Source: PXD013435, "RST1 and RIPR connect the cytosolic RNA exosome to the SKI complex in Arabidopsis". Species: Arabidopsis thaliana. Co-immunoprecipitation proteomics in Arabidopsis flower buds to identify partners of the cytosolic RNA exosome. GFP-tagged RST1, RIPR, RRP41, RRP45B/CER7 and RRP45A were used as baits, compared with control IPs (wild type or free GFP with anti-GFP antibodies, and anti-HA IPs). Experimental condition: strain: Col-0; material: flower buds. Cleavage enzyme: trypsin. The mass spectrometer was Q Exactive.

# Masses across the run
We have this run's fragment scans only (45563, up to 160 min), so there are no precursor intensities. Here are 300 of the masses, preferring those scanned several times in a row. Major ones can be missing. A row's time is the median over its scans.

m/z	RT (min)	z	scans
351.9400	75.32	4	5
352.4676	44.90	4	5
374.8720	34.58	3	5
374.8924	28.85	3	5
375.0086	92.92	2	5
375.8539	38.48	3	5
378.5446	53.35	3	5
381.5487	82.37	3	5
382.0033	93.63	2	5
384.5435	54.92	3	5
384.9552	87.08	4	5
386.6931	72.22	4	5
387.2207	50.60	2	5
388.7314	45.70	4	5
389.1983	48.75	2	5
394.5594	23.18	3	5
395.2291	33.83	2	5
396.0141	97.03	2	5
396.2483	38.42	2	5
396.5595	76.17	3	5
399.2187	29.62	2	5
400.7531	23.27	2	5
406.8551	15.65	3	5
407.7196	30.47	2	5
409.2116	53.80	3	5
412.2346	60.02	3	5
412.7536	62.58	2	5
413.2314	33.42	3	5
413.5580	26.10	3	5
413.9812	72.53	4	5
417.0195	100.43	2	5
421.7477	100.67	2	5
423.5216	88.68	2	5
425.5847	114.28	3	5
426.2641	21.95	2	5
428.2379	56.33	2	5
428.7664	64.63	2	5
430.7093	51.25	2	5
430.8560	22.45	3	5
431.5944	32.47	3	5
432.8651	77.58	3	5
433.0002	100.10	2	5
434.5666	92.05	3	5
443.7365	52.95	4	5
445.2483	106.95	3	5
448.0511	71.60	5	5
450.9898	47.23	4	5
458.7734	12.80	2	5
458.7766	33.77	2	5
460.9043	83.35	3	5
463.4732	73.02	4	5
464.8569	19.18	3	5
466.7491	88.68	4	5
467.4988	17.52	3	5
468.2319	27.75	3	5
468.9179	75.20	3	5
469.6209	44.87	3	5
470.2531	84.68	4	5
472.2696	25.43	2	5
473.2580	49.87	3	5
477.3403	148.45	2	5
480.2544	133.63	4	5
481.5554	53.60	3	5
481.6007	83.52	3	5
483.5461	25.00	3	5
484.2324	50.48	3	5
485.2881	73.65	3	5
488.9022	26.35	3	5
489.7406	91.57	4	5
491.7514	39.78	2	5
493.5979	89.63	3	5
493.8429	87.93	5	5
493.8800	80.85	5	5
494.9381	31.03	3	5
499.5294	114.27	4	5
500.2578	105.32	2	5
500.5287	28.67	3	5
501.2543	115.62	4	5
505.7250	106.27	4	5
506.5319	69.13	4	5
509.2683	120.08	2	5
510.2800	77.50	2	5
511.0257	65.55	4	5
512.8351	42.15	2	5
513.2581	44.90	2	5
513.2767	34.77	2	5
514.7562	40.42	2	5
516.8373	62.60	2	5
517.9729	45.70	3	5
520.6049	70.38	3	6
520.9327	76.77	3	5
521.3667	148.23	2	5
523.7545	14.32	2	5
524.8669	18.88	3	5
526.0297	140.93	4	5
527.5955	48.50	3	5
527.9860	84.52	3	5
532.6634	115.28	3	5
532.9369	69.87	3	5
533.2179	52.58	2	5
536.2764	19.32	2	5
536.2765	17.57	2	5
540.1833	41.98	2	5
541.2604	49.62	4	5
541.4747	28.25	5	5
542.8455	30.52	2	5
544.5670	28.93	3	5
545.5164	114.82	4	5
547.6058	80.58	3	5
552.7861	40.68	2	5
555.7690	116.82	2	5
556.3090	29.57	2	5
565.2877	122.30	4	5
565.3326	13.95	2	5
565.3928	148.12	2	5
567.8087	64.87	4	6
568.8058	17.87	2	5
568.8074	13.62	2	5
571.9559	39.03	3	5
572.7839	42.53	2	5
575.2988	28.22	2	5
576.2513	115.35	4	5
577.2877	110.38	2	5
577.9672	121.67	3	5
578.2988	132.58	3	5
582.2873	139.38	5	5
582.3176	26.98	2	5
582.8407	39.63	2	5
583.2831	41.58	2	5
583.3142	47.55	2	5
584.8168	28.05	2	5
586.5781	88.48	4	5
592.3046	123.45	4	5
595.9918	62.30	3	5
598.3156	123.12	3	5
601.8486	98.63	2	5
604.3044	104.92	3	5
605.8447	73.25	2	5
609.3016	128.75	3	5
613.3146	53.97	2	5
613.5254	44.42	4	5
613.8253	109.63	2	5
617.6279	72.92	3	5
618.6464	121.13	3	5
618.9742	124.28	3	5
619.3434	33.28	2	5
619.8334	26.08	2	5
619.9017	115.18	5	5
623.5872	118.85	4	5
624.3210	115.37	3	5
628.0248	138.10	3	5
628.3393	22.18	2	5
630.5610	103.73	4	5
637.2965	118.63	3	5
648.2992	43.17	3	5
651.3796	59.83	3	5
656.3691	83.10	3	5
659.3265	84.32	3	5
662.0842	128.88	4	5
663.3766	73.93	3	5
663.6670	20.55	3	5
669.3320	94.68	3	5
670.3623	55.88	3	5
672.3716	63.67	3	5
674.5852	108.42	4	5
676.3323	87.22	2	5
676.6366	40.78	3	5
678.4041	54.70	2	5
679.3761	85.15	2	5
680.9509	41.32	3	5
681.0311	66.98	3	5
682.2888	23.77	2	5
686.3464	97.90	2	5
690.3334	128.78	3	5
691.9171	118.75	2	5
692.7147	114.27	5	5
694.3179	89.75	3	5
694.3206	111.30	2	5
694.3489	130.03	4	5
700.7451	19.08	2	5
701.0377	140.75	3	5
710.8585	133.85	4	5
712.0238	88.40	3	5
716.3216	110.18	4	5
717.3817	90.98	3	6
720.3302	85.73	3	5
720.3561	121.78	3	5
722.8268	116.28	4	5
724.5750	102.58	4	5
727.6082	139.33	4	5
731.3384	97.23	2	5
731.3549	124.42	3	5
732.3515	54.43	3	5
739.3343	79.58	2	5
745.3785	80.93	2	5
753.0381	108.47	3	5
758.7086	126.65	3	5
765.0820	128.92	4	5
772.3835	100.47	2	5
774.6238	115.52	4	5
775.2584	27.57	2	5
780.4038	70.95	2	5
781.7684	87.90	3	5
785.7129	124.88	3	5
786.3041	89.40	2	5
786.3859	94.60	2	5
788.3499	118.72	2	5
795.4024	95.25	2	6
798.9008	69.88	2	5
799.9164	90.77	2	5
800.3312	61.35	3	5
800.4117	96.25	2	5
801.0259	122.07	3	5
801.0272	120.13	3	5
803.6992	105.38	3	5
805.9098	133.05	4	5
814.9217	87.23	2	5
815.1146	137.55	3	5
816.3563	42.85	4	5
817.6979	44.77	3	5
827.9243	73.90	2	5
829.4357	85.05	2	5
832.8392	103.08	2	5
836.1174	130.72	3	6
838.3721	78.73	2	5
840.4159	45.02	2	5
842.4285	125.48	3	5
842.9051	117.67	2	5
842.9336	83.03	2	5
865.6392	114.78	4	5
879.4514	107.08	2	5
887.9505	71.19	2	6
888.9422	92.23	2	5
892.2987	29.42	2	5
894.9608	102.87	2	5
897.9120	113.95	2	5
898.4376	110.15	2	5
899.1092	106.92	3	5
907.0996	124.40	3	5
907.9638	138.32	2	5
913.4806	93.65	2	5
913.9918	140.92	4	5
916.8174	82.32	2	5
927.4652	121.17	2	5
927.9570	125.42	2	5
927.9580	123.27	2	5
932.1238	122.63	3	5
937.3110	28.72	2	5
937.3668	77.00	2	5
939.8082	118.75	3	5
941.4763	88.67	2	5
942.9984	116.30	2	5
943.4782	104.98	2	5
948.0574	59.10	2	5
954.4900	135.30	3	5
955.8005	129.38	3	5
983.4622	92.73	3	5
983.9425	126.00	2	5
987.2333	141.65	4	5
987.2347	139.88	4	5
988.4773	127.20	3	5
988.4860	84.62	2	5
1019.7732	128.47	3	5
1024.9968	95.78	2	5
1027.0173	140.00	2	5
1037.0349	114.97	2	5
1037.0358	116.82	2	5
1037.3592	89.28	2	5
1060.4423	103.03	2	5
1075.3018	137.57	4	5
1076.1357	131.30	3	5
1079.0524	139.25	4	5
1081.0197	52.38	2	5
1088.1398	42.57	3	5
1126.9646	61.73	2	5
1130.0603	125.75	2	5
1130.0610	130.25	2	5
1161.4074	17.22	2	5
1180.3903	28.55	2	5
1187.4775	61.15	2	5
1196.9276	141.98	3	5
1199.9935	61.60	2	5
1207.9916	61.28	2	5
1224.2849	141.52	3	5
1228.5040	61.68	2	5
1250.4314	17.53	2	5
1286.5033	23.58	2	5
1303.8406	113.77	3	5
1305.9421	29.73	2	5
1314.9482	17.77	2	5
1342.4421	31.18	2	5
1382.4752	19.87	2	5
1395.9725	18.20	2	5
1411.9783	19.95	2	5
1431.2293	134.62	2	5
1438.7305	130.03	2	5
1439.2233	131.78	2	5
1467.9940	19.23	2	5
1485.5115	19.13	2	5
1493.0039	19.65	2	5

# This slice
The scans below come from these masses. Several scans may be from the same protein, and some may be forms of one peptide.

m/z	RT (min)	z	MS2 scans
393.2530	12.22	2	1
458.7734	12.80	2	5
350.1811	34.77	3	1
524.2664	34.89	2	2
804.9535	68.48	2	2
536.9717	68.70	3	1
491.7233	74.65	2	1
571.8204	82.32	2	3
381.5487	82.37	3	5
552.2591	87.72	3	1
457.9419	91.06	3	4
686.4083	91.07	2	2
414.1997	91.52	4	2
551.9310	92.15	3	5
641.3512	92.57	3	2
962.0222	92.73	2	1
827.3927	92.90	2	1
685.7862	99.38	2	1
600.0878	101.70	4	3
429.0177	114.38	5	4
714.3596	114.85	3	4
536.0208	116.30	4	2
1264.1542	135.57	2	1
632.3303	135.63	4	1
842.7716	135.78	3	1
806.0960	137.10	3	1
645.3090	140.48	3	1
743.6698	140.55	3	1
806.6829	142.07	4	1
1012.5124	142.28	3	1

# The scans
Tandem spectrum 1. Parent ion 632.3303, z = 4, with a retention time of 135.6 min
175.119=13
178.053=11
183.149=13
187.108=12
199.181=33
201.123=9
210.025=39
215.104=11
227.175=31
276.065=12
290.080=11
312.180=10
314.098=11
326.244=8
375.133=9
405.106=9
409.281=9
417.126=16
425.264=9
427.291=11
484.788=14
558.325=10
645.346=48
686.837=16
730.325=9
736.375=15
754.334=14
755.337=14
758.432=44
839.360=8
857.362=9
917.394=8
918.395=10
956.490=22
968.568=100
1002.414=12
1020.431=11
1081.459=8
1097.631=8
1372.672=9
Interpreted peaks:
mz,ion
175.119,y1
312.180,y2
425.264,y3
645.346,y5
758.432,y6
968.568,y8
484.788,y8++
1372.672,y11
686.837,y11++
736.375,y12++
227.175,b2
326.244,b3
427.291,b4
956.490,b9
409.281,b4-H2O
199.181,a2
187.108,internal-DV-CO
201.123,internal-VT
215.104,internal-DV
276.065,internal-DC[+57.0215]
290.080,internal-C[+57.0215]E
375.133,internal-VDC[+57.0215]
405.106,internal-DC[+57.0215]E
417.126,internal-DGED
Assignment: LIVTLDGEDVVDC[+57.0215]EPILGYLHR (confident)
Source protein: NAD(P)H-quinone oxidoreductase subunit H, chloroplastic (ndhH, P56753)

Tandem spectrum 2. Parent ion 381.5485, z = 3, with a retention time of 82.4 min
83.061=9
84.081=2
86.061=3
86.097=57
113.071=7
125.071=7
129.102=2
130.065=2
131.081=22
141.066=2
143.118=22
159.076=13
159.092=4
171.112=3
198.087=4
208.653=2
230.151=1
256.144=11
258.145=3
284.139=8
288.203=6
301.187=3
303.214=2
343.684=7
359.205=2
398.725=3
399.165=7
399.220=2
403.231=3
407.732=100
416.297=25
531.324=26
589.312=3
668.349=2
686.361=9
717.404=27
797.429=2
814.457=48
Interpreted peaks:
mz,ion
303.214,y2
416.297,y3
208.653,y3++
531.324,y4
717.404,y5
359.205,y5++
814.457,y6
407.732,y6++
159.076,b2
129.102,y1-H2O
797.429,y6-NH3
398.725,y6-H2O++
399.220,y6-NH3++
141.066,b2-H2O
198.087,b3-H2O
131.081,a2
143.118,internal-GI-CO
171.112,internal-GI
256.144,internal-PW-CO
258.145,internal-SGI
284.139,internal-PW
399.165,internal-PWD
668.349,internal-PWDLR
84.081,imm. K-NH3
86.097,imm. L/I
159.092,imm. W
Assignment: ASGIPWDLRK (confident)
Source protein: NAD(P)H-quinone oxidoreductase subunit H, chloroplastic (ndhH, P56753)

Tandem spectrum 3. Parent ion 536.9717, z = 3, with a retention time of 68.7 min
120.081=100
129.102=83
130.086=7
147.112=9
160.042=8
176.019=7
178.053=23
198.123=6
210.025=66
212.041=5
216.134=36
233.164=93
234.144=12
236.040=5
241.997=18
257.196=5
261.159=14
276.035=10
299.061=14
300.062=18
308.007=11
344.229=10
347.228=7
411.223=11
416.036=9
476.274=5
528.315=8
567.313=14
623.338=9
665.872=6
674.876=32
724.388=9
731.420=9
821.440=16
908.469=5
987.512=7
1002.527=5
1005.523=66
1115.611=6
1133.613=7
Interpreted peaks:
mz,ion
147.112,y1
234.144,y2
347.228,y3
476.274,y4
623.338,y5
724.388,y6
821.440,y7
411.223,y7++
908.469,y8
1005.523,y9
674.876,y12++
731.420,y13++
261.159,b2
129.102,y1-H2O
130.086,y1-NH3
216.134,y2-H2O
987.512,y9-H2O
665.872,y12-H2O++
1115.611,b10-H2O
233.164,a2
257.196,internal-KK
344.229,internal-SKK
120.081,imm. F
Assignment: FISKKPSPTFELSK (confident)
Source protein: NAD(P)H-quinone oxidoreductase subunit H, chloroplastic (ndhH, P56753)

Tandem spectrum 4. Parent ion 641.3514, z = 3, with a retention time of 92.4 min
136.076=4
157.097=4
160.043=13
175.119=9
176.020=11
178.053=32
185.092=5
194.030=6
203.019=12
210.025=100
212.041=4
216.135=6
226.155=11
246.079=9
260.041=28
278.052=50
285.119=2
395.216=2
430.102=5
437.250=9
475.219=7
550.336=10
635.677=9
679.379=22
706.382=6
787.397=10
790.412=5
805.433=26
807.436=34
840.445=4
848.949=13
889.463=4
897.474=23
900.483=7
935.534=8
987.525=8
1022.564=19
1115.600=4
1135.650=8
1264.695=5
Interpreted peaks:
mz,ion
175.119,y1
437.250,y3
550.336,y4
679.379,y5
807.436,y6
935.534,y7
1022.564,y8
1135.650,y9
1264.695,y10
706.382,y11++
805.433,y13++
848.949,y14++
897.474,y15++
226.155,b2
157.097,b3++
787.397,b7
900.483,b8
987.525,b9
1115.600,b10
790.412,y6-NH3
395.216,y6-H2O++
840.445,y14-NH3++
635.677,parent-NH3+++
185.092,internal-PS
216.135,internal-SK
475.219,internal-PTFE
136.076,imm. Y
Assignment: KPSPTFELSKQELYVR (confident)
Source protein: NAD(P)H-quinone oxidoreductase subunit H, chloroplastic (ndhH, P56753)

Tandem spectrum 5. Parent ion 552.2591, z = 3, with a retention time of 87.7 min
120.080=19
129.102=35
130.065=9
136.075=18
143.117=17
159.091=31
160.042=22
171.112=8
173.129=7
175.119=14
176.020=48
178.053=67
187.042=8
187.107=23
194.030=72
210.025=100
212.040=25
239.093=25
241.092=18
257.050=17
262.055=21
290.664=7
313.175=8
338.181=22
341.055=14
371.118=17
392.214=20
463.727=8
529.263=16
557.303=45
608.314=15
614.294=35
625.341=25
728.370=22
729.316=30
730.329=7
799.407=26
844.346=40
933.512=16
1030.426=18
Interpreted peaks:
mz,ion
175.119,y1
338.181,y2
614.294,y4
729.316,y5
844.346,y6
1030.426,y7
625.341,b5
313.175,b5++
463.727,b7++
608.314,b5-NH3
120.080,imm. F
136.075,imm. Y
159.091,imm. W
Assignment: KRNPEWN[+0.9840]DFEYR (confident)
Source protein: NAD(P)H-quinone oxidoreductase subunit H, chloroplastic (ndhH, P56753)

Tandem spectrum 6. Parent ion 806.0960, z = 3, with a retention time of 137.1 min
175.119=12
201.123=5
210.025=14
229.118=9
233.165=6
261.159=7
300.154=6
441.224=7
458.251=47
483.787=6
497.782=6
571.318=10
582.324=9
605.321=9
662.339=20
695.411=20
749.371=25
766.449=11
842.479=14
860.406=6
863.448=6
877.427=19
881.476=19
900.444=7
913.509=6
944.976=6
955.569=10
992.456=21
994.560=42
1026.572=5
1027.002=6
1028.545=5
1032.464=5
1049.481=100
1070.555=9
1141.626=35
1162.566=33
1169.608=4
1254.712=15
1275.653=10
Interpreted peaks:
mz,ion
175.119,y1
458.251,y3
605.321,y4
662.339,y5
749.371,y6
877.427,y7
992.456,y8
1049.481,y9
1162.566,y10
1275.653,y11
229.118,b2
300.154,b3
582.324,b6
881.476,b9
994.560,b10
497.782,b10++
1141.626,b11
571.318,b11++
1254.712,b12
1028.545,b20++
441.224,y3-NH3
860.406,y7-NH3
1032.464,y9-NH3
201.123,a2
233.165,internal-IF-CO
261.159,internal-IF
Assignment: VEAPKGELGIFLIGDQSGFPWR (confident)
Source protein: NAD(P)H-quinone oxidoreductase subunit H, chloroplastic (ndhH, P56753)

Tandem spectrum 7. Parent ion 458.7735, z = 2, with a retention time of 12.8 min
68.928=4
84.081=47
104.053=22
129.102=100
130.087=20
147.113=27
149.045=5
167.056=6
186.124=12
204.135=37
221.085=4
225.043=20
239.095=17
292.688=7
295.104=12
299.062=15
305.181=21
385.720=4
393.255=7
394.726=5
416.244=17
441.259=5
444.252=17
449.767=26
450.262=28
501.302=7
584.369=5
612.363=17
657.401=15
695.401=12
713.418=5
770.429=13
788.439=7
Interpreted peaks:
mz,ion
147.113,y1
204.135,y2
305.181,y3
501.302,y5
657.401,y6
393.255,y7++
416.244,b3
612.363,b5
713.418,b6
770.429,b7
385.720,b7++
129.102,y1-H2O
130.087,y1-NH3
186.124,y2-H2O
695.401,b6-H2O
584.369,a5
449.767,parent-H2O++
450.262,parent-NH3++
84.081,imm. K-NH3
104.053,imm. M
Assignment: MKRPVTGK (confident)
Source protein: NAD(P)H-quinone oxidoreductase subunit H, chloroplastic (ndhH, P56753)

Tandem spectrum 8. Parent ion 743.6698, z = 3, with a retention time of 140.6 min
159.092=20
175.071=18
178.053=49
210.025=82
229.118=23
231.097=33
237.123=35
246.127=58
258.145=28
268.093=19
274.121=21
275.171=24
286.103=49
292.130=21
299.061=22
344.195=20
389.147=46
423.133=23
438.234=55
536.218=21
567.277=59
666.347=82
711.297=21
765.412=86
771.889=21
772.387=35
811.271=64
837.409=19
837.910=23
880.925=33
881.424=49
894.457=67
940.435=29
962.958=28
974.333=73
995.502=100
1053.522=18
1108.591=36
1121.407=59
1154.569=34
Interpreted peaks:
mz,ion
275.171,y2
438.234,y3
567.277,y4
666.347,y5
765.412,y6
894.457,y7
995.502,y8
1108.591,y9
274.121,b2
389.147,b3
536.218,b4
811.271,b6
974.333,b7
1121.407,b8
258.145,y2-NH3
246.127,a2
229.118,internal-LD
231.097,internal-TE
292.130,internal-YQ
423.133,internal-DFC[+57.0215]
Assignment: C[+57.0215]LDFC[+57.0215]DYFLTEVVEYQK (confident)
Source protein: NAD(P)H-quinone oxidoreductase subunit H, chloroplastic (ndhH, P56753)

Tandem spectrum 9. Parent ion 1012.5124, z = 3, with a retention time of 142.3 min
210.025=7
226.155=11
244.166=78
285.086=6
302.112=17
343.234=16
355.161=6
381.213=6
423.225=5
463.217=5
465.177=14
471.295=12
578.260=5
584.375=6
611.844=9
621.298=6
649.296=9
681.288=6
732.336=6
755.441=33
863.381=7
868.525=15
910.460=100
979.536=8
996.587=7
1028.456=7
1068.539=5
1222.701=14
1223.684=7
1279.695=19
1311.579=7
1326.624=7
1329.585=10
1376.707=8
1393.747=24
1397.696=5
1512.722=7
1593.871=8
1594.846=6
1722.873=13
Interpreted peaks:
mz,ion
244.166,y2
343.234,y3
471.295,y4
584.375,y5
755.441,y7
868.525,y8
996.587,y9
611.844,y11++
1279.695,y12
1393.747,y13
1593.871,y15
302.112,b2
465.177,b3
578.260,b4
649.296,b5
1028.456,b8
1329.585,b11
226.155,y2-H2O
1376.707,y13-NH3
732.336,b6-H2O
863.381,b7-H2O
1311.579,b11-H2O
355.161,internal-PEQ
463.217,internal-DYLA
Assignment: WDYLATMFTEAITVNGPEQLGNIQVPK (confident)
Source protein: NAD(P)H-quinone oxidoreductase subunit H, chloroplastic (ndhH, P56753)

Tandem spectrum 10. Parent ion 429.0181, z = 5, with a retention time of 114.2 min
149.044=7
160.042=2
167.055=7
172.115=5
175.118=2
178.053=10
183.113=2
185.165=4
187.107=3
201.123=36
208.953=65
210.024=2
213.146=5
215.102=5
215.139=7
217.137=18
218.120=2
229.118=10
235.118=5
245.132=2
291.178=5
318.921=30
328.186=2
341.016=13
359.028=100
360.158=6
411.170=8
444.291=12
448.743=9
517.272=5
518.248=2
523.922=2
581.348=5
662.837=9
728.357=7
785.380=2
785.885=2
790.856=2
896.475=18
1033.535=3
Interpreted peaks:
mz,ion
175.118,y1
444.291,y4
581.348,y5
291.178,y5++
896.475,y8
448.743,y8++
1033.535,y9
517.272,y9++
662.837,y12++
728.357,y13++
785.380,y14++
523.922,y14+++
229.118,b2
360.158,b3
201.123,a2
785.885,y14++ 13C
Assignment: DLMIVNMGPHHPSMHGVLR (confident)
Source protein: NAD(P)H-quinone oxidoreductase subunit H, chloroplastic (ndhH, P56753)

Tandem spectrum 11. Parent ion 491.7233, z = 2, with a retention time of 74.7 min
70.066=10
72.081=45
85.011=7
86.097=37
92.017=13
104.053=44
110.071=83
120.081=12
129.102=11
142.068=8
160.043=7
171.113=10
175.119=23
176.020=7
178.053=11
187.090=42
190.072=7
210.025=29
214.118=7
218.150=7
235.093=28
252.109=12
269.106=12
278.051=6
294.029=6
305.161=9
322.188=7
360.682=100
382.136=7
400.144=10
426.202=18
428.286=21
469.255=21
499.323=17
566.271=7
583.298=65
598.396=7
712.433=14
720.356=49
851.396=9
Interpreted peaks:
mz,ion
175.119,y1
322.188,y2
469.255,y3
583.298,y4
720.356,y5
360.682,y5++
851.396,y6
426.202,y6++
400.144,b3
305.161,y2-NH3
566.271,y4-NH3
382.136,b3-H2O
235.093,a2
252.109,internal-HN
269.106,internal-MH
104.053,imm. M
110.071,imm. H
120.081,imm. F
Assignment: MMHNFFR (confident)
Source protein: NAD(P)H-quinone oxidoreductase subunit H, chloroplastic (ndhH, P56753)

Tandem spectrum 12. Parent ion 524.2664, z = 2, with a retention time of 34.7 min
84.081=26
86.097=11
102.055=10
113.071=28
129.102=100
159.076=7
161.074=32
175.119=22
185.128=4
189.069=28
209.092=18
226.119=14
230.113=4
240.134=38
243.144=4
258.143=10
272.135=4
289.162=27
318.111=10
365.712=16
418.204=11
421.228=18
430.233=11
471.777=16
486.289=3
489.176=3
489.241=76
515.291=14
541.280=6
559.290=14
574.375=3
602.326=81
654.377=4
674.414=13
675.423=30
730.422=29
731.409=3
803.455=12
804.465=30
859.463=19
Interpreted peaks:
mz,ion
175.119,y1
289.162,y2
418.204,y3
489.241,y4
602.326,y5
730.422,y6
365.712,y6++
859.463,y7
430.233,y7++
189.069,b2
318.111,b3
559.290,b5
272.135,y2-NH3
421.228,y7-H2O++
541.280,b5-H2O
161.074,a2
185.128,internal-IA
240.134,internal-EK-H2O
258.143,internal-EK
84.081,imm. K-NH3
86.097,imm. L/I
102.055,imm. E
Assignment: GMEKIAENR (confident)
Source protein: NAD(P)H-quinone oxidoreductase subunit H, chloroplastic (ndhH, P56753)

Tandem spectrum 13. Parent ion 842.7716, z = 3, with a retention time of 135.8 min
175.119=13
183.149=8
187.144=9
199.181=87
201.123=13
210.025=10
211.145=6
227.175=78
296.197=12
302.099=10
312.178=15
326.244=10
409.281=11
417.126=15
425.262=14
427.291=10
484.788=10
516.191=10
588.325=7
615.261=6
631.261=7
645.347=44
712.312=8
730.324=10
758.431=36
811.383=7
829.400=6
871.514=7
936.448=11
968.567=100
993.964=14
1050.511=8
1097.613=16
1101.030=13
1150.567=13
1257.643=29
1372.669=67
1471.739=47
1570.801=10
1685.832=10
Same neutral mass as scan 1, at another charge and at about the same time. Shared peaks include scan 1's y1, y2, y3, y5, y6, y8, y8++ and y11.
Interpreted peaks:
mz,ion
175.119,y1
312.178,y2
425.262,y3
588.325,y4
645.347,y5
758.431,y6
871.514,y7
968.567,y8
484.788,y8++
1097.613,y9
1257.643,y10
1372.669,y11
1471.739,y12
1570.801,y13
1685.832,y14
936.448,y16++
993.964,y17++
1050.511,y18++
1101.030,y19++
1150.567,y20++
227.175,b2
326.244,b3
427.291,b4
409.281,b4-H2O
199.181,a2
183.149,internal-PI-CO
201.123,internal-VT
211.145,internal-PI
302.099,internal-DGE
417.126,internal-DGED
Assignment: LIVTLDGEDVVDC[+57.0215]EPILGYLHR (confident)
Source protein: NAD(P)H-quinone oxidoreductase subunit H, chloroplastic (ndhH, P56753)

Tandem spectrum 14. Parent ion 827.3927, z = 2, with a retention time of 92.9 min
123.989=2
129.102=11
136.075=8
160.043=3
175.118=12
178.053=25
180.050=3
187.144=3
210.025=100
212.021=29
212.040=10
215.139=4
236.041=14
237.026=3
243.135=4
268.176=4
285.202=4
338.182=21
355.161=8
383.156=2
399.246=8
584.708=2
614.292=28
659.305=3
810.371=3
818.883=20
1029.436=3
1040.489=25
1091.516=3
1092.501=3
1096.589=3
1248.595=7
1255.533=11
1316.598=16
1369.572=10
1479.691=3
Against scan 5, the neutral mass is about 0.98 Da lighter. Recurring here: scan 5's y1, y2 and y4. Moved by the same mass: that scan's y7 to 1029.436.
Interpreted peaks:
mz,ion
175.118,y1
338.182,y2
614.292,y4
1029.436,y7
1255.533,y9
1369.572,y10
285.202,b2
399.246,b3
1040.489,b8
1316.598,b10
268.176,b2-NH3
818.883,parent-NH3++
136.075,imm. Y
Assignment: KRNPEWNDFEYR (confident)
Source protein: NAD(P)H-quinone oxidoreductase subunit H, chloroplastic (ndhH, P56753)

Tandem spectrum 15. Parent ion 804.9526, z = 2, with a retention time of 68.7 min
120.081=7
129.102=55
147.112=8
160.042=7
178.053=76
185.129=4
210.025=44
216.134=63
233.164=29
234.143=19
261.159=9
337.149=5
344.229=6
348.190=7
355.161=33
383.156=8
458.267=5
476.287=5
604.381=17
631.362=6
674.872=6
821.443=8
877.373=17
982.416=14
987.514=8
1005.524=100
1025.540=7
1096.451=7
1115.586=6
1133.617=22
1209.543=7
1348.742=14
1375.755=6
Same neutral mass as scan 3, in a different charge state and at about the same time. Shared peaks include scan 3's b2, y1, y2, y7, y9 and y12++.
Interpreted peaks:
mz,ion
147.112,y1
234.143,y2
821.443,y7
1005.524,y9
631.362,y11++
1348.742,y12
674.872,y12++
261.159,b2
348.190,b3
476.287,b4
604.381,b5
1133.617,b10
1375.755,b12
129.102,y1-H2O
216.134,y2-H2O
987.514,y9-H2O
233.164,a2
344.229,internal-SKK
120.081,imm. F
Assignment: FISKKPSPTFELSK (confident)
Source protein: NAD(P)H-quinone oxidoreductase subunit H, chloroplastic (ndhH, P56753)

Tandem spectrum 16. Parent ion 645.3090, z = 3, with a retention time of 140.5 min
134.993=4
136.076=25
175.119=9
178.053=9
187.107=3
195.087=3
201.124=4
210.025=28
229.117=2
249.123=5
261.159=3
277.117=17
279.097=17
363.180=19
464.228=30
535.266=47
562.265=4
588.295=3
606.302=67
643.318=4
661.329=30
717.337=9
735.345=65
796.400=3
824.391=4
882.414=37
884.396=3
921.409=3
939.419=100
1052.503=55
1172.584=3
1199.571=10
Interpreted peaks:
mz,ion
175.119,y1
363.180,y3
464.228,y4
535.266,y5
606.302,y6
735.345,y7
882.414,y8
562.265,b4
661.329,b5
824.391,b6
939.419,b7
1052.503,b8
1199.571,b9
588.295,y6-H2O
717.337,y7-H2O
643.318,b5-H2O
921.409,b7-H2O
796.400,a6
201.124,internal-DL-CO
229.117,internal-DL
249.123,internal-EF-CO
261.159,internal-LF
277.117,internal-EF
279.097,internal-YD
136.076,imm. Y
Assignment: EREFVYDLFEAATGMR (confident)
Source protein: NAD(P)H-quinone oxidoreductase subunit H, chloroplastic (ndhH, P56753)

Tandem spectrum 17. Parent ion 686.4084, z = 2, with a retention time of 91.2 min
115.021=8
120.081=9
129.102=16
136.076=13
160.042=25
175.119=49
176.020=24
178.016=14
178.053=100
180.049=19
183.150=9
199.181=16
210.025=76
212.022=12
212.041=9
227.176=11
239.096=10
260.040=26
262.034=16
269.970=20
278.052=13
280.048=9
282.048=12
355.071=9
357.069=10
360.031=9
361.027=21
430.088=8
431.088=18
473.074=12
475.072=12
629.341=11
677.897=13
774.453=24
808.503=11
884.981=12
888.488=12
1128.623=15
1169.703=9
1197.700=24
Interpreted peaks:
mz,ion
175.119,y1
774.453,y6
888.488,y7
227.176,b2
808.503,b7
1197.700,b10
1128.623,y9-NH3
199.181,a2
1169.703,a10
677.897,parent-NH3++
120.081,imm. F
Assignment: LITRNPIFLER (confident)
Source protein: NAD(P)H-quinone oxidoreductase subunit H, chloroplastic (ndhH, P56753)

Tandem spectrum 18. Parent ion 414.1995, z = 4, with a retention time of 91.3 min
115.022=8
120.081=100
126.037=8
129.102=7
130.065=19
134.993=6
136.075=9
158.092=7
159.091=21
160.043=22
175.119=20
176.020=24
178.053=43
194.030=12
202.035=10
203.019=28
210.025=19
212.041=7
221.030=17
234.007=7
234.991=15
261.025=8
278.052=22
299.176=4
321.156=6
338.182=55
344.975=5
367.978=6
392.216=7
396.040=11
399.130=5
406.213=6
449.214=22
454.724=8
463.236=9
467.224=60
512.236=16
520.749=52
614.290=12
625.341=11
The same neutral mass as scan 14, at another charge, but 2 min earlier. Recurring here: that scan's y1, y2 and y4.
Interpreted peaks:
mz,ion
175.119,y1
338.182,y2
467.224,y3
614.290,y4
625.341,b5
406.213,b6++
463.236,b7++
520.749,b8++
158.092,y1-NH3
321.156,y2-NH3
449.214,y3-H2O
454.724,b7-NH3++
512.236,b8-NH3++
120.081,imm. F
136.075,imm. Y
159.091,imm. W
Assignment: KRNPEWNDFEYR (confident)
Source protein: NAD(P)H-quinone oxidoreductase subunit H, chloroplastic (ndhH, P56753)

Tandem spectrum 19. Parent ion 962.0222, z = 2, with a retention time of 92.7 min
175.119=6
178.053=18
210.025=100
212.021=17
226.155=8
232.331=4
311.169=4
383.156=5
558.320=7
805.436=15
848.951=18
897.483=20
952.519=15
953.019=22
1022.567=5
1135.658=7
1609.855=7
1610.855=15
Interpreted peaks:
mz,ion
175.119,y1
1022.567,y8
1135.658,y9
1609.855,y13
805.436,y13++
848.951,y14++
897.483,y15++
226.155,b2
952.519,parent-H2O++
953.019,parent-NH3++
1610.855,y13 13C
Assignment: KPSPTFELSKQELYVR picked at isotope +1 (probable)
Source protein: NAD(P)H-quinone oxidoreductase subunit H, chloroplastic (ndhH, P56753)

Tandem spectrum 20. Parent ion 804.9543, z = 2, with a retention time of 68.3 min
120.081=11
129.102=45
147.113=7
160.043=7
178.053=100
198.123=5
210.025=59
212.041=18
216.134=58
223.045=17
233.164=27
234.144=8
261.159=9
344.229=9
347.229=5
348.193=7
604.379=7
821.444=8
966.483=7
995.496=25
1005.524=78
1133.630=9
Same neutral mass as scan 3, at another charge and at about the same time. The peaks in common include that scan's b2, y1, y2, y3, y7 and y9.
Interpreted peaks:
mz,ion
147.113,y1
234.144,y2
347.229,y3
821.444,y7
1005.524,y9
261.159,b2
348.193,b3
604.379,b5
1133.630,b10
129.102,y1-H2O
216.134,y2-H2O
233.164,a2
344.229,internal-SKK
120.081,imm. F
Assignment: FISKKPSPTFELSK (confident)
Source protein: NAD(P)H-quinone oxidoreductase subunit H, chloroplastic (ndhH, P56753)

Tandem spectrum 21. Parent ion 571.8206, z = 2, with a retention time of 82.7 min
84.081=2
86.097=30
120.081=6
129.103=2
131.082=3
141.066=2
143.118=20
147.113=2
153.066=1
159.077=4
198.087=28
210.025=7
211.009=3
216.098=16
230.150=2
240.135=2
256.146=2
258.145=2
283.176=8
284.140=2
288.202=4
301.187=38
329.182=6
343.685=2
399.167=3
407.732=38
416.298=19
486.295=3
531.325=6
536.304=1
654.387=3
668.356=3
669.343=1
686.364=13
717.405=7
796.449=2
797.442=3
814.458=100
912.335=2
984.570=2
Same neutral mass as scan 2, at another charge and at about the same time. Recurring here: that scan's b2, y3, y4, y5, y6 and y6++.
Interpreted peaks:
mz,ion
147.113,y1
416.298,y3
531.325,y4
717.405,y5
814.458,y6
407.732,y6++
984.570,y8
536.304,y9++
159.077,b2
216.098,b3
329.182,b4
129.103,y1-H2O
796.449,y6-H2O
141.066,b2-H2O
198.087,b3-H2O
131.082,a2
301.187,a4
240.135,internal-SGI-H2O
256.146,internal-PW-CO
258.145,internal-SGI
284.140,internal-PW
399.167,internal-PWD
668.356,internal-PWDLR
84.081,imm. K-NH3
86.097,imm. L/I
Assignment: ASGIPWDLRK (confident)
Source protein: NAD(P)H-quinone oxidoreductase subunit H, chloroplastic (ndhH, P56753)

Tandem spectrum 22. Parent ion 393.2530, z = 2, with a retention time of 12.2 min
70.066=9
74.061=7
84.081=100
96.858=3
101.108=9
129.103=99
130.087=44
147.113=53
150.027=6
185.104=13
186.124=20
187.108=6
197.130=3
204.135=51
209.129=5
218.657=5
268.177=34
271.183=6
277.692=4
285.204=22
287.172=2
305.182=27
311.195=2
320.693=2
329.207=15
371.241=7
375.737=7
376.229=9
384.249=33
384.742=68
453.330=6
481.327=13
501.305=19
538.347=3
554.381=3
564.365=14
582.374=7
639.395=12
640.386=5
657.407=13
Against scan 7, the neutral mass is about 131.04 Da lighter. Shared peaks include scan 7's y1, y2, y3, y5 and y6. Shifted by that mass: that scan's b3 to 285.204 (b2 here), b5 to 481.327 (b4 here), b6 to 582.374 (b5 here), b7 to 639.395 (b6 here).
Interpreted peaks:
mz,ion
147.113,y1
204.135,y2
305.182,y3
501.305,y5
657.407,y6
329.207,y6++
285.204,b2
481.327,b4
582.374,b5
639.395,b6
129.103,y1-H2O
130.087,y1-NH3
186.124,y2-H2O
187.108,y2-NH3
287.172,y3-H2O
320.693,y6-NH3++
268.177,b2-NH3
564.365,b5-H2O
311.195,b6-H2O++
101.108,a1
453.330,a4
554.381,a5
384.249,parent-H2O++
384.742,parent-NH3++
197.130,internal-PV
70.066,imm. P
74.061,imm. T
84.081,imm. K-NH3
Assignment: KRPVTGK (confident)
Source protein: NAD(P)H-quinone oxidoreductase subunit H, chloroplastic (ndhH, P56753)

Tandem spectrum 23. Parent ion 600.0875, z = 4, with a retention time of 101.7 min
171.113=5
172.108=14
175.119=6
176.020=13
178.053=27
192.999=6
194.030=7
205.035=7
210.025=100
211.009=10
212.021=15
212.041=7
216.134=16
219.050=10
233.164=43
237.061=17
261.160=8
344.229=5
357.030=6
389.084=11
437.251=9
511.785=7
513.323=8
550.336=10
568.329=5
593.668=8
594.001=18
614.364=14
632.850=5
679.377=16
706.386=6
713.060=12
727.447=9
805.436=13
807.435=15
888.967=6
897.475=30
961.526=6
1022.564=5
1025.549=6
Compared with scan 4, the neutral mass is about 475.29 Da heavier. The peaks in common include scan 4's y3, y4, y5, y6, y8, y11++, y13++ and y15++.
Interpreted peaks:
mz,ion
175.119,y1
437.251,y3
550.336,y4
679.377,y5
807.435,y6
1022.564,y8
511.785,y8++
568.329,y9++
632.850,y10++
706.386,y11++
805.436,y13++
897.475,y15++
961.526,y16++
713.060,y18+++
261.160,b2
888.967,y15-NH3++
233.164,a2
344.229,internal-SKK
Assignment: FISKKPSPTFELSKQELYVR (confident)
Source protein: NAD(P)H-quinone oxidoreductase subunit H, chloroplastic (ndhH, P56753)

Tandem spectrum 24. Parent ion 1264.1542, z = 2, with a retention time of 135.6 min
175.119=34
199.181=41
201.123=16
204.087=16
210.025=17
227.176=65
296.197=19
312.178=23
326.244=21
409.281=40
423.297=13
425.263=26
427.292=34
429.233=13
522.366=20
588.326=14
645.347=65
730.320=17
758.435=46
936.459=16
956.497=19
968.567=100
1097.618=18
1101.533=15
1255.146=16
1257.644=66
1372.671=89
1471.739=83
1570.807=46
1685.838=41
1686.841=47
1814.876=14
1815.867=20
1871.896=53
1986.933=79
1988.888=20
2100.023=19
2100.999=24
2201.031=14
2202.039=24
Interpreted peaks:
mz,ion
175.119,y1
312.178,y2
425.263,y3
588.326,y4
645.347,y5
758.435,y6
968.567,y8
1097.618,y9
1257.644,y10
1372.671,y11
1471.739,y12
1570.807,y13
1685.838,y14
1814.876,y15
1871.896,y16
936.459,y16++
1986.933,y17
2100.023,y18
227.176,b2
326.244,b3
427.292,b4
956.497,b9
409.281,b4-H2O
522.366,b5-H2O
199.181,a2
1255.146,parent-NH3++
201.123,internal-VT
429.233,internal-VTLD
1686.841,y14 13C
1815.867,y15 13C
Assignment: LIVTLDGEDVVDC[+57.0215]EPILGYLHR picked at isotope +1 (confident)
Source protein: NAD(P)H-quinone oxidoreductase subunit H, chloroplastic (ndhH, P56753)

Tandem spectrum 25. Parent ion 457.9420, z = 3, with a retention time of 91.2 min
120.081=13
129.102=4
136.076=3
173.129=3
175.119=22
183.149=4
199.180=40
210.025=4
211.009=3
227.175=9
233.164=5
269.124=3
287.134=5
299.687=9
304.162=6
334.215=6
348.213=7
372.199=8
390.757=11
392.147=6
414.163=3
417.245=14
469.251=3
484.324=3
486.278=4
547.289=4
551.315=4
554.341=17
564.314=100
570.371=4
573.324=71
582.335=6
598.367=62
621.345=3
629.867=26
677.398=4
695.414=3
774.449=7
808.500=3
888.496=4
Same neutral mass as scan 17, at another charge and at about the same time. Shared peaks include that scan's b2, b7, y1, y6 and y7.
Interpreted peaks:
mz,ion
175.119,y1
304.162,y2
417.245,y3
564.314,y4
677.398,y5
774.449,y6
888.496,y7
573.324,y9++
629.867,y10++
227.175,b2
484.324,b4
598.367,b5
299.687,b5++
695.414,b6
348.213,b6++
808.500,b7
287.134,y2-NH3
547.289,y4-NH3
199.180,a2
570.371,a5
372.199,internal-TRN
469.251,internal-TRNP
120.081,imm. F
Assignment: LITRNPIFLER (confident)
Source protein: NAD(P)H-quinone oxidoreductase subunit H, chloroplastic (ndhH, P56753)

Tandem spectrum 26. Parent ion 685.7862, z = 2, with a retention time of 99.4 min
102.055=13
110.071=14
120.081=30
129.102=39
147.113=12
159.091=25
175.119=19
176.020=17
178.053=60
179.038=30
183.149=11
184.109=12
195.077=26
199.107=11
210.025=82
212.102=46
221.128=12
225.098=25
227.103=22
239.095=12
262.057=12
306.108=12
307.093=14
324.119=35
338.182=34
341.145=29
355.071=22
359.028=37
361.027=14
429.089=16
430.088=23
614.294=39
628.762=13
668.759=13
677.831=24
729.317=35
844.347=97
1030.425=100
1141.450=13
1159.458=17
Against scan 5, the neutral mass is about 284.20 Da lighter. Recurring here: that scan's y1, y2, y4, y5, y6 and y7. Moved by the same mass: scan 5's b5 to 341.145 (b3 here).
Interpreted peaks:
mz,ion
175.119,y1
338.182,y2
614.294,y4
729.317,y5
844.347,y6
1030.425,y7
1159.458,y8
628.762,y9++
212.102,b2
341.145,b3
1141.450,y8-H2O
195.077,b2-NH3
324.119,b3-NH3
184.109,a2
199.107,internal-PE-CO
227.103,internal-PE
102.055,imm. E
120.081,imm. F
159.091,imm. W
Assignment: NPEWN[+0.9840]DFEYR (confident)
Source protein: NAD(P)H-quinone oxidoreductase subunit H, chloroplastic (ndhH, P56753)

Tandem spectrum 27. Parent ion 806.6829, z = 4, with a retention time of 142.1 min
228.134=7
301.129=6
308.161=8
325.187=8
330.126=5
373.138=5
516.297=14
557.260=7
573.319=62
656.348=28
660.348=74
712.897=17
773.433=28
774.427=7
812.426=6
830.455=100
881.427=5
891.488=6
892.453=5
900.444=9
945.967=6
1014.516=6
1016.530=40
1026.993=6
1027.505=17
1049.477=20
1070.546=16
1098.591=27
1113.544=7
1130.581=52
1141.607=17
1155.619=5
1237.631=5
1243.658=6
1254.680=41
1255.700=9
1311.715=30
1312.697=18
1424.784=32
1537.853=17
Interpreted peaks:
mz,ion
516.297,y4
573.319,y5
660.348,y6
773.433,y7
830.455,y8
1016.530,y9
1130.581,y10
1243.658,y11
900.444,y17++
325.187,b3
1098.591,b9
1155.619,b10
1254.680,b11
1311.715,b12
656.348,b12++
1424.784,b13
712.897,b13++
1537.853,b14
1113.544,y10-NH3
308.161,b3-NH3
228.134,internal-IN
301.129,internal-NW
330.126,internal-EEA
373.138,internal-GGEE
Assignment: NPIFLERVEGVGIIGGEEAINWGLSGPMLR (confident)
Source protein: NAD(P)H-quinone oxidoreductase subunit H, chloroplastic (ndhH, P56753)

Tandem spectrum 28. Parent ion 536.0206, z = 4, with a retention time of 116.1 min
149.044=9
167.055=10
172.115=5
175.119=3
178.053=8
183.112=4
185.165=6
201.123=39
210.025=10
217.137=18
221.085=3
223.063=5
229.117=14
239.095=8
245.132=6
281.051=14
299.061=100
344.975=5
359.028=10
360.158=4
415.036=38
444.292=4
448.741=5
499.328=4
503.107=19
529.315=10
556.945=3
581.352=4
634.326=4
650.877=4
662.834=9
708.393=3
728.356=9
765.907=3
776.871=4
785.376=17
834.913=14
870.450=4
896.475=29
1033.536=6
Same neutral mass as scan 10, at another charge, but 2 min later. Shared peaks include that scan's y4, y5, y8, y8++, y9, y12++, y13++ and y14++.
Interpreted peaks:
mz,ion
175.119,y1
444.292,y4
581.352,y5
896.475,y8
448.741,y8++
1033.536,y9
634.326,y11++
662.834,y12++
728.356,y13++
785.376,y14++
834.913,y15++
556.945,y15+++
229.117,b2
360.158,b3
776.871,y14-NH3++
201.123,a2
Assignment: DLMIVNMGPHHPSMHGVLR (confident)
Source protein: NAD(P)H-quinone oxidoreductase subunit H, chloroplastic (ndhH, P56753)

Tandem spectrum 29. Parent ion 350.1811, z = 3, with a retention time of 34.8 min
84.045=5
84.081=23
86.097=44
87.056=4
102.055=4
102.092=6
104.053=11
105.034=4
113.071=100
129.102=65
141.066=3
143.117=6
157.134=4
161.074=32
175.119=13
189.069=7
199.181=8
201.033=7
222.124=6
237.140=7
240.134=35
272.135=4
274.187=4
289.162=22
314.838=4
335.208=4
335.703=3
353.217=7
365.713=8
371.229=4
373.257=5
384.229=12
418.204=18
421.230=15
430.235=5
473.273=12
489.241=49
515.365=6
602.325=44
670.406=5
Interpreted peaks:
mz,ion
175.119,y1
289.162,y2
418.204,y3
489.241,y4
602.325,y5
365.713,y6++
430.235,y7++
189.069,b2
272.135,y2-NH3
421.230,y7-H2O++
161.074,a2
353.217,internal-EKI-H2O
371.229,internal-EKI
84.045,imm. E-H2O
84.081,imm. K-NH3
86.097,imm. L/I
87.056,imm. N
102.055,imm. E
104.053,imm. M
Assignment: GMEKIAENR picked at isotope +1 (confident)
Source protein: NAD(P)H-quinone oxidoreductase subunit H, chloroplastic (ndhH, P56753)

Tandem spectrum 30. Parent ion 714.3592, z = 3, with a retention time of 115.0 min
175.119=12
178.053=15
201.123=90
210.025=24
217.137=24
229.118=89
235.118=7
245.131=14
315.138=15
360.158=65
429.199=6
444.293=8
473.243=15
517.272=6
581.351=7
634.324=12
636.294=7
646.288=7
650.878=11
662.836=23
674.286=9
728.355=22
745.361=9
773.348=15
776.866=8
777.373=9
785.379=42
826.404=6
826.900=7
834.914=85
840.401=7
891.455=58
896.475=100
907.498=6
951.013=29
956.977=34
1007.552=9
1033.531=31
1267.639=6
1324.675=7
The same neutral mass as scan 10, at another charge. The peaks in common include scan 10's y4, y5, y8, y9, y9++, y12++, y13++ and y14++.
Interpreted peaks:
mz,ion
175.119,y1
444.293,y4
581.351,y5
896.475,y8
1033.531,y9
517.272,y9++
1267.639,y11
634.324,y11++
1324.675,y12
662.836,y12++
728.355,y13++
785.379,y14++
834.914,y15++
891.455,y16++
956.977,y17++
229.118,b2
360.158,b3
473.243,b4
776.866,y14-NH3++
826.404,y15-NH3++
201.123,a2
217.137,internal-LM-CO
235.118,internal-PH
245.131,internal-LM
429.199,internal-GPHH
777.373,y14-NH3++ 13C
826.900,y15-NH3++ 13C
Assignment: DLMIVNMGPHHPSMHGVLR (confident)
Source protein: NAD(P)H-quinone oxidoreductase subunit H, chloroplastic (ndhH, P56753)

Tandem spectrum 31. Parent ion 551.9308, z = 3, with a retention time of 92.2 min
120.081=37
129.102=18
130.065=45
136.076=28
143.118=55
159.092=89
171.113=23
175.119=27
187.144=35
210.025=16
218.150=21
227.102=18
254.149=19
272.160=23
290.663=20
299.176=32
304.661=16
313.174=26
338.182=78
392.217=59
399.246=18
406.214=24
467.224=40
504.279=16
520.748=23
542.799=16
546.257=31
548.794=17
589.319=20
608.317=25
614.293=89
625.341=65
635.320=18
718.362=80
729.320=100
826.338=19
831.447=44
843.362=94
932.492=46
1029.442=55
The same neutral mass as scan 14, in a different charge state. The peaks in common include that scan's b3, y1, y2, y4 and y7.
Interpreted peaks:
mz,ion
175.119,y1
338.182,y2
467.224,y3
614.293,y4
729.320,y5
843.362,y6
1029.442,y7
399.246,b3
625.341,b5
313.174,b5++
406.214,b6++
520.748,b8++
826.338,y6-NH3
608.317,b5-NH3
304.661,b5-NH3++
546.257,parent-NH3+++
227.102,internal-PE
120.081,imm. F
136.076,imm. Y
159.092,imm. W
Assignment: KRNPEWNDFEYR (confident)
Source protein: NAD(P)H-quinone oxidoreductase subunit H, chloroplastic (ndhH, P56753)

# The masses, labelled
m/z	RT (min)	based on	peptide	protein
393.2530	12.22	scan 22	KRPVTGK	ndhH
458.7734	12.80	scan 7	MKRPVTGK	ndhH
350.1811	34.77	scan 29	GMEKIAENR picked at isotope +1	ndhH
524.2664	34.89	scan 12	GMEKIAENR	ndhH
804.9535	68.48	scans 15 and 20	FISKKPSPTFELSK	ndhH
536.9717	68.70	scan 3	FISKKPSPTFELSK	ndhH
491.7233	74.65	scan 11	MMHNFFR	ndhH
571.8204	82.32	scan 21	ASGIPWDLRK	ndhH
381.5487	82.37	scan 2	ASGIPWDLRK	ndhH
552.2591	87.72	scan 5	KRNPEWN[+0.9840]DFEYR	ndhH
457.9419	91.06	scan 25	LITRNPIFLER	ndhH
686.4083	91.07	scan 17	LITRNPIFLER	ndhH
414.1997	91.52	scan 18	KRNPEWNDFEYR	ndhH
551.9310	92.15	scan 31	KRNPEWNDFEYR	ndhH
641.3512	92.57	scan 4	KPSPTFELSKQELYVR	ndhH
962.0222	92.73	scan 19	KPSPTFELSKQELYVR picked at isotope +1	ndhH
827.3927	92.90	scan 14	KRNPEWNDFEYR	ndhH
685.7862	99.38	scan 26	NPEWN[+0.9840]DFEYR	ndhH
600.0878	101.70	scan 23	FISKKPSPTFELSKQELYVR	ndhH
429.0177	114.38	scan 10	DLMIVNMGPHHPSMHGVLR	ndhH
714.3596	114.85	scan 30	DLMIVNMGPHHPSMHGVLR	ndhH
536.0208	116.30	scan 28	DLMIVNMGPHHPSMHGVLR	ndhH
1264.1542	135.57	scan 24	LIVTLDGEDVVDC[+57.0215]EPILGYLHR picked at isotope +1	ndhH
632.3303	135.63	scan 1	LIVTLDGEDVVDC[+57.0215]EPILGYLHR	ndhH
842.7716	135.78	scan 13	LIVTLDGEDVVDC[+57.0215]EPILGYLHR	ndhH
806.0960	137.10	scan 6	VEAPKGELGIFLIGDQSGFPWR	ndhH
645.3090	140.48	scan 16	EREFVYDLFEAATGMR	ndhH
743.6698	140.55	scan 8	C[+57.0215]LDFC[+57.0215]DYFLTEVVEYQK	ndhH
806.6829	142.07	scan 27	NPIFLERVEGVGIIGGEEAINWGLSGPMLR	ndhH
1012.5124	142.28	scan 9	WDYLATMFTEAITVNGPEQLGNIQVPK	ndhH

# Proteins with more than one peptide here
- Scans 1, 2, 3, 4, 5, 6, 7, 8, 9, 10, 11, 12, 13, 14, 15, 16, 17, 18, 19, 20, 21, 22, 23, 24, 25, 26, 27, 28, 29, 30 and 31: 18 peptides of NAD(P)H-quinone oxidoreductase subunit H, chloroplastic (ndhH, P56753). These scans cover residues 1-58, 70-96, 137-159, 175-235 and 298-351 of its 393 residues.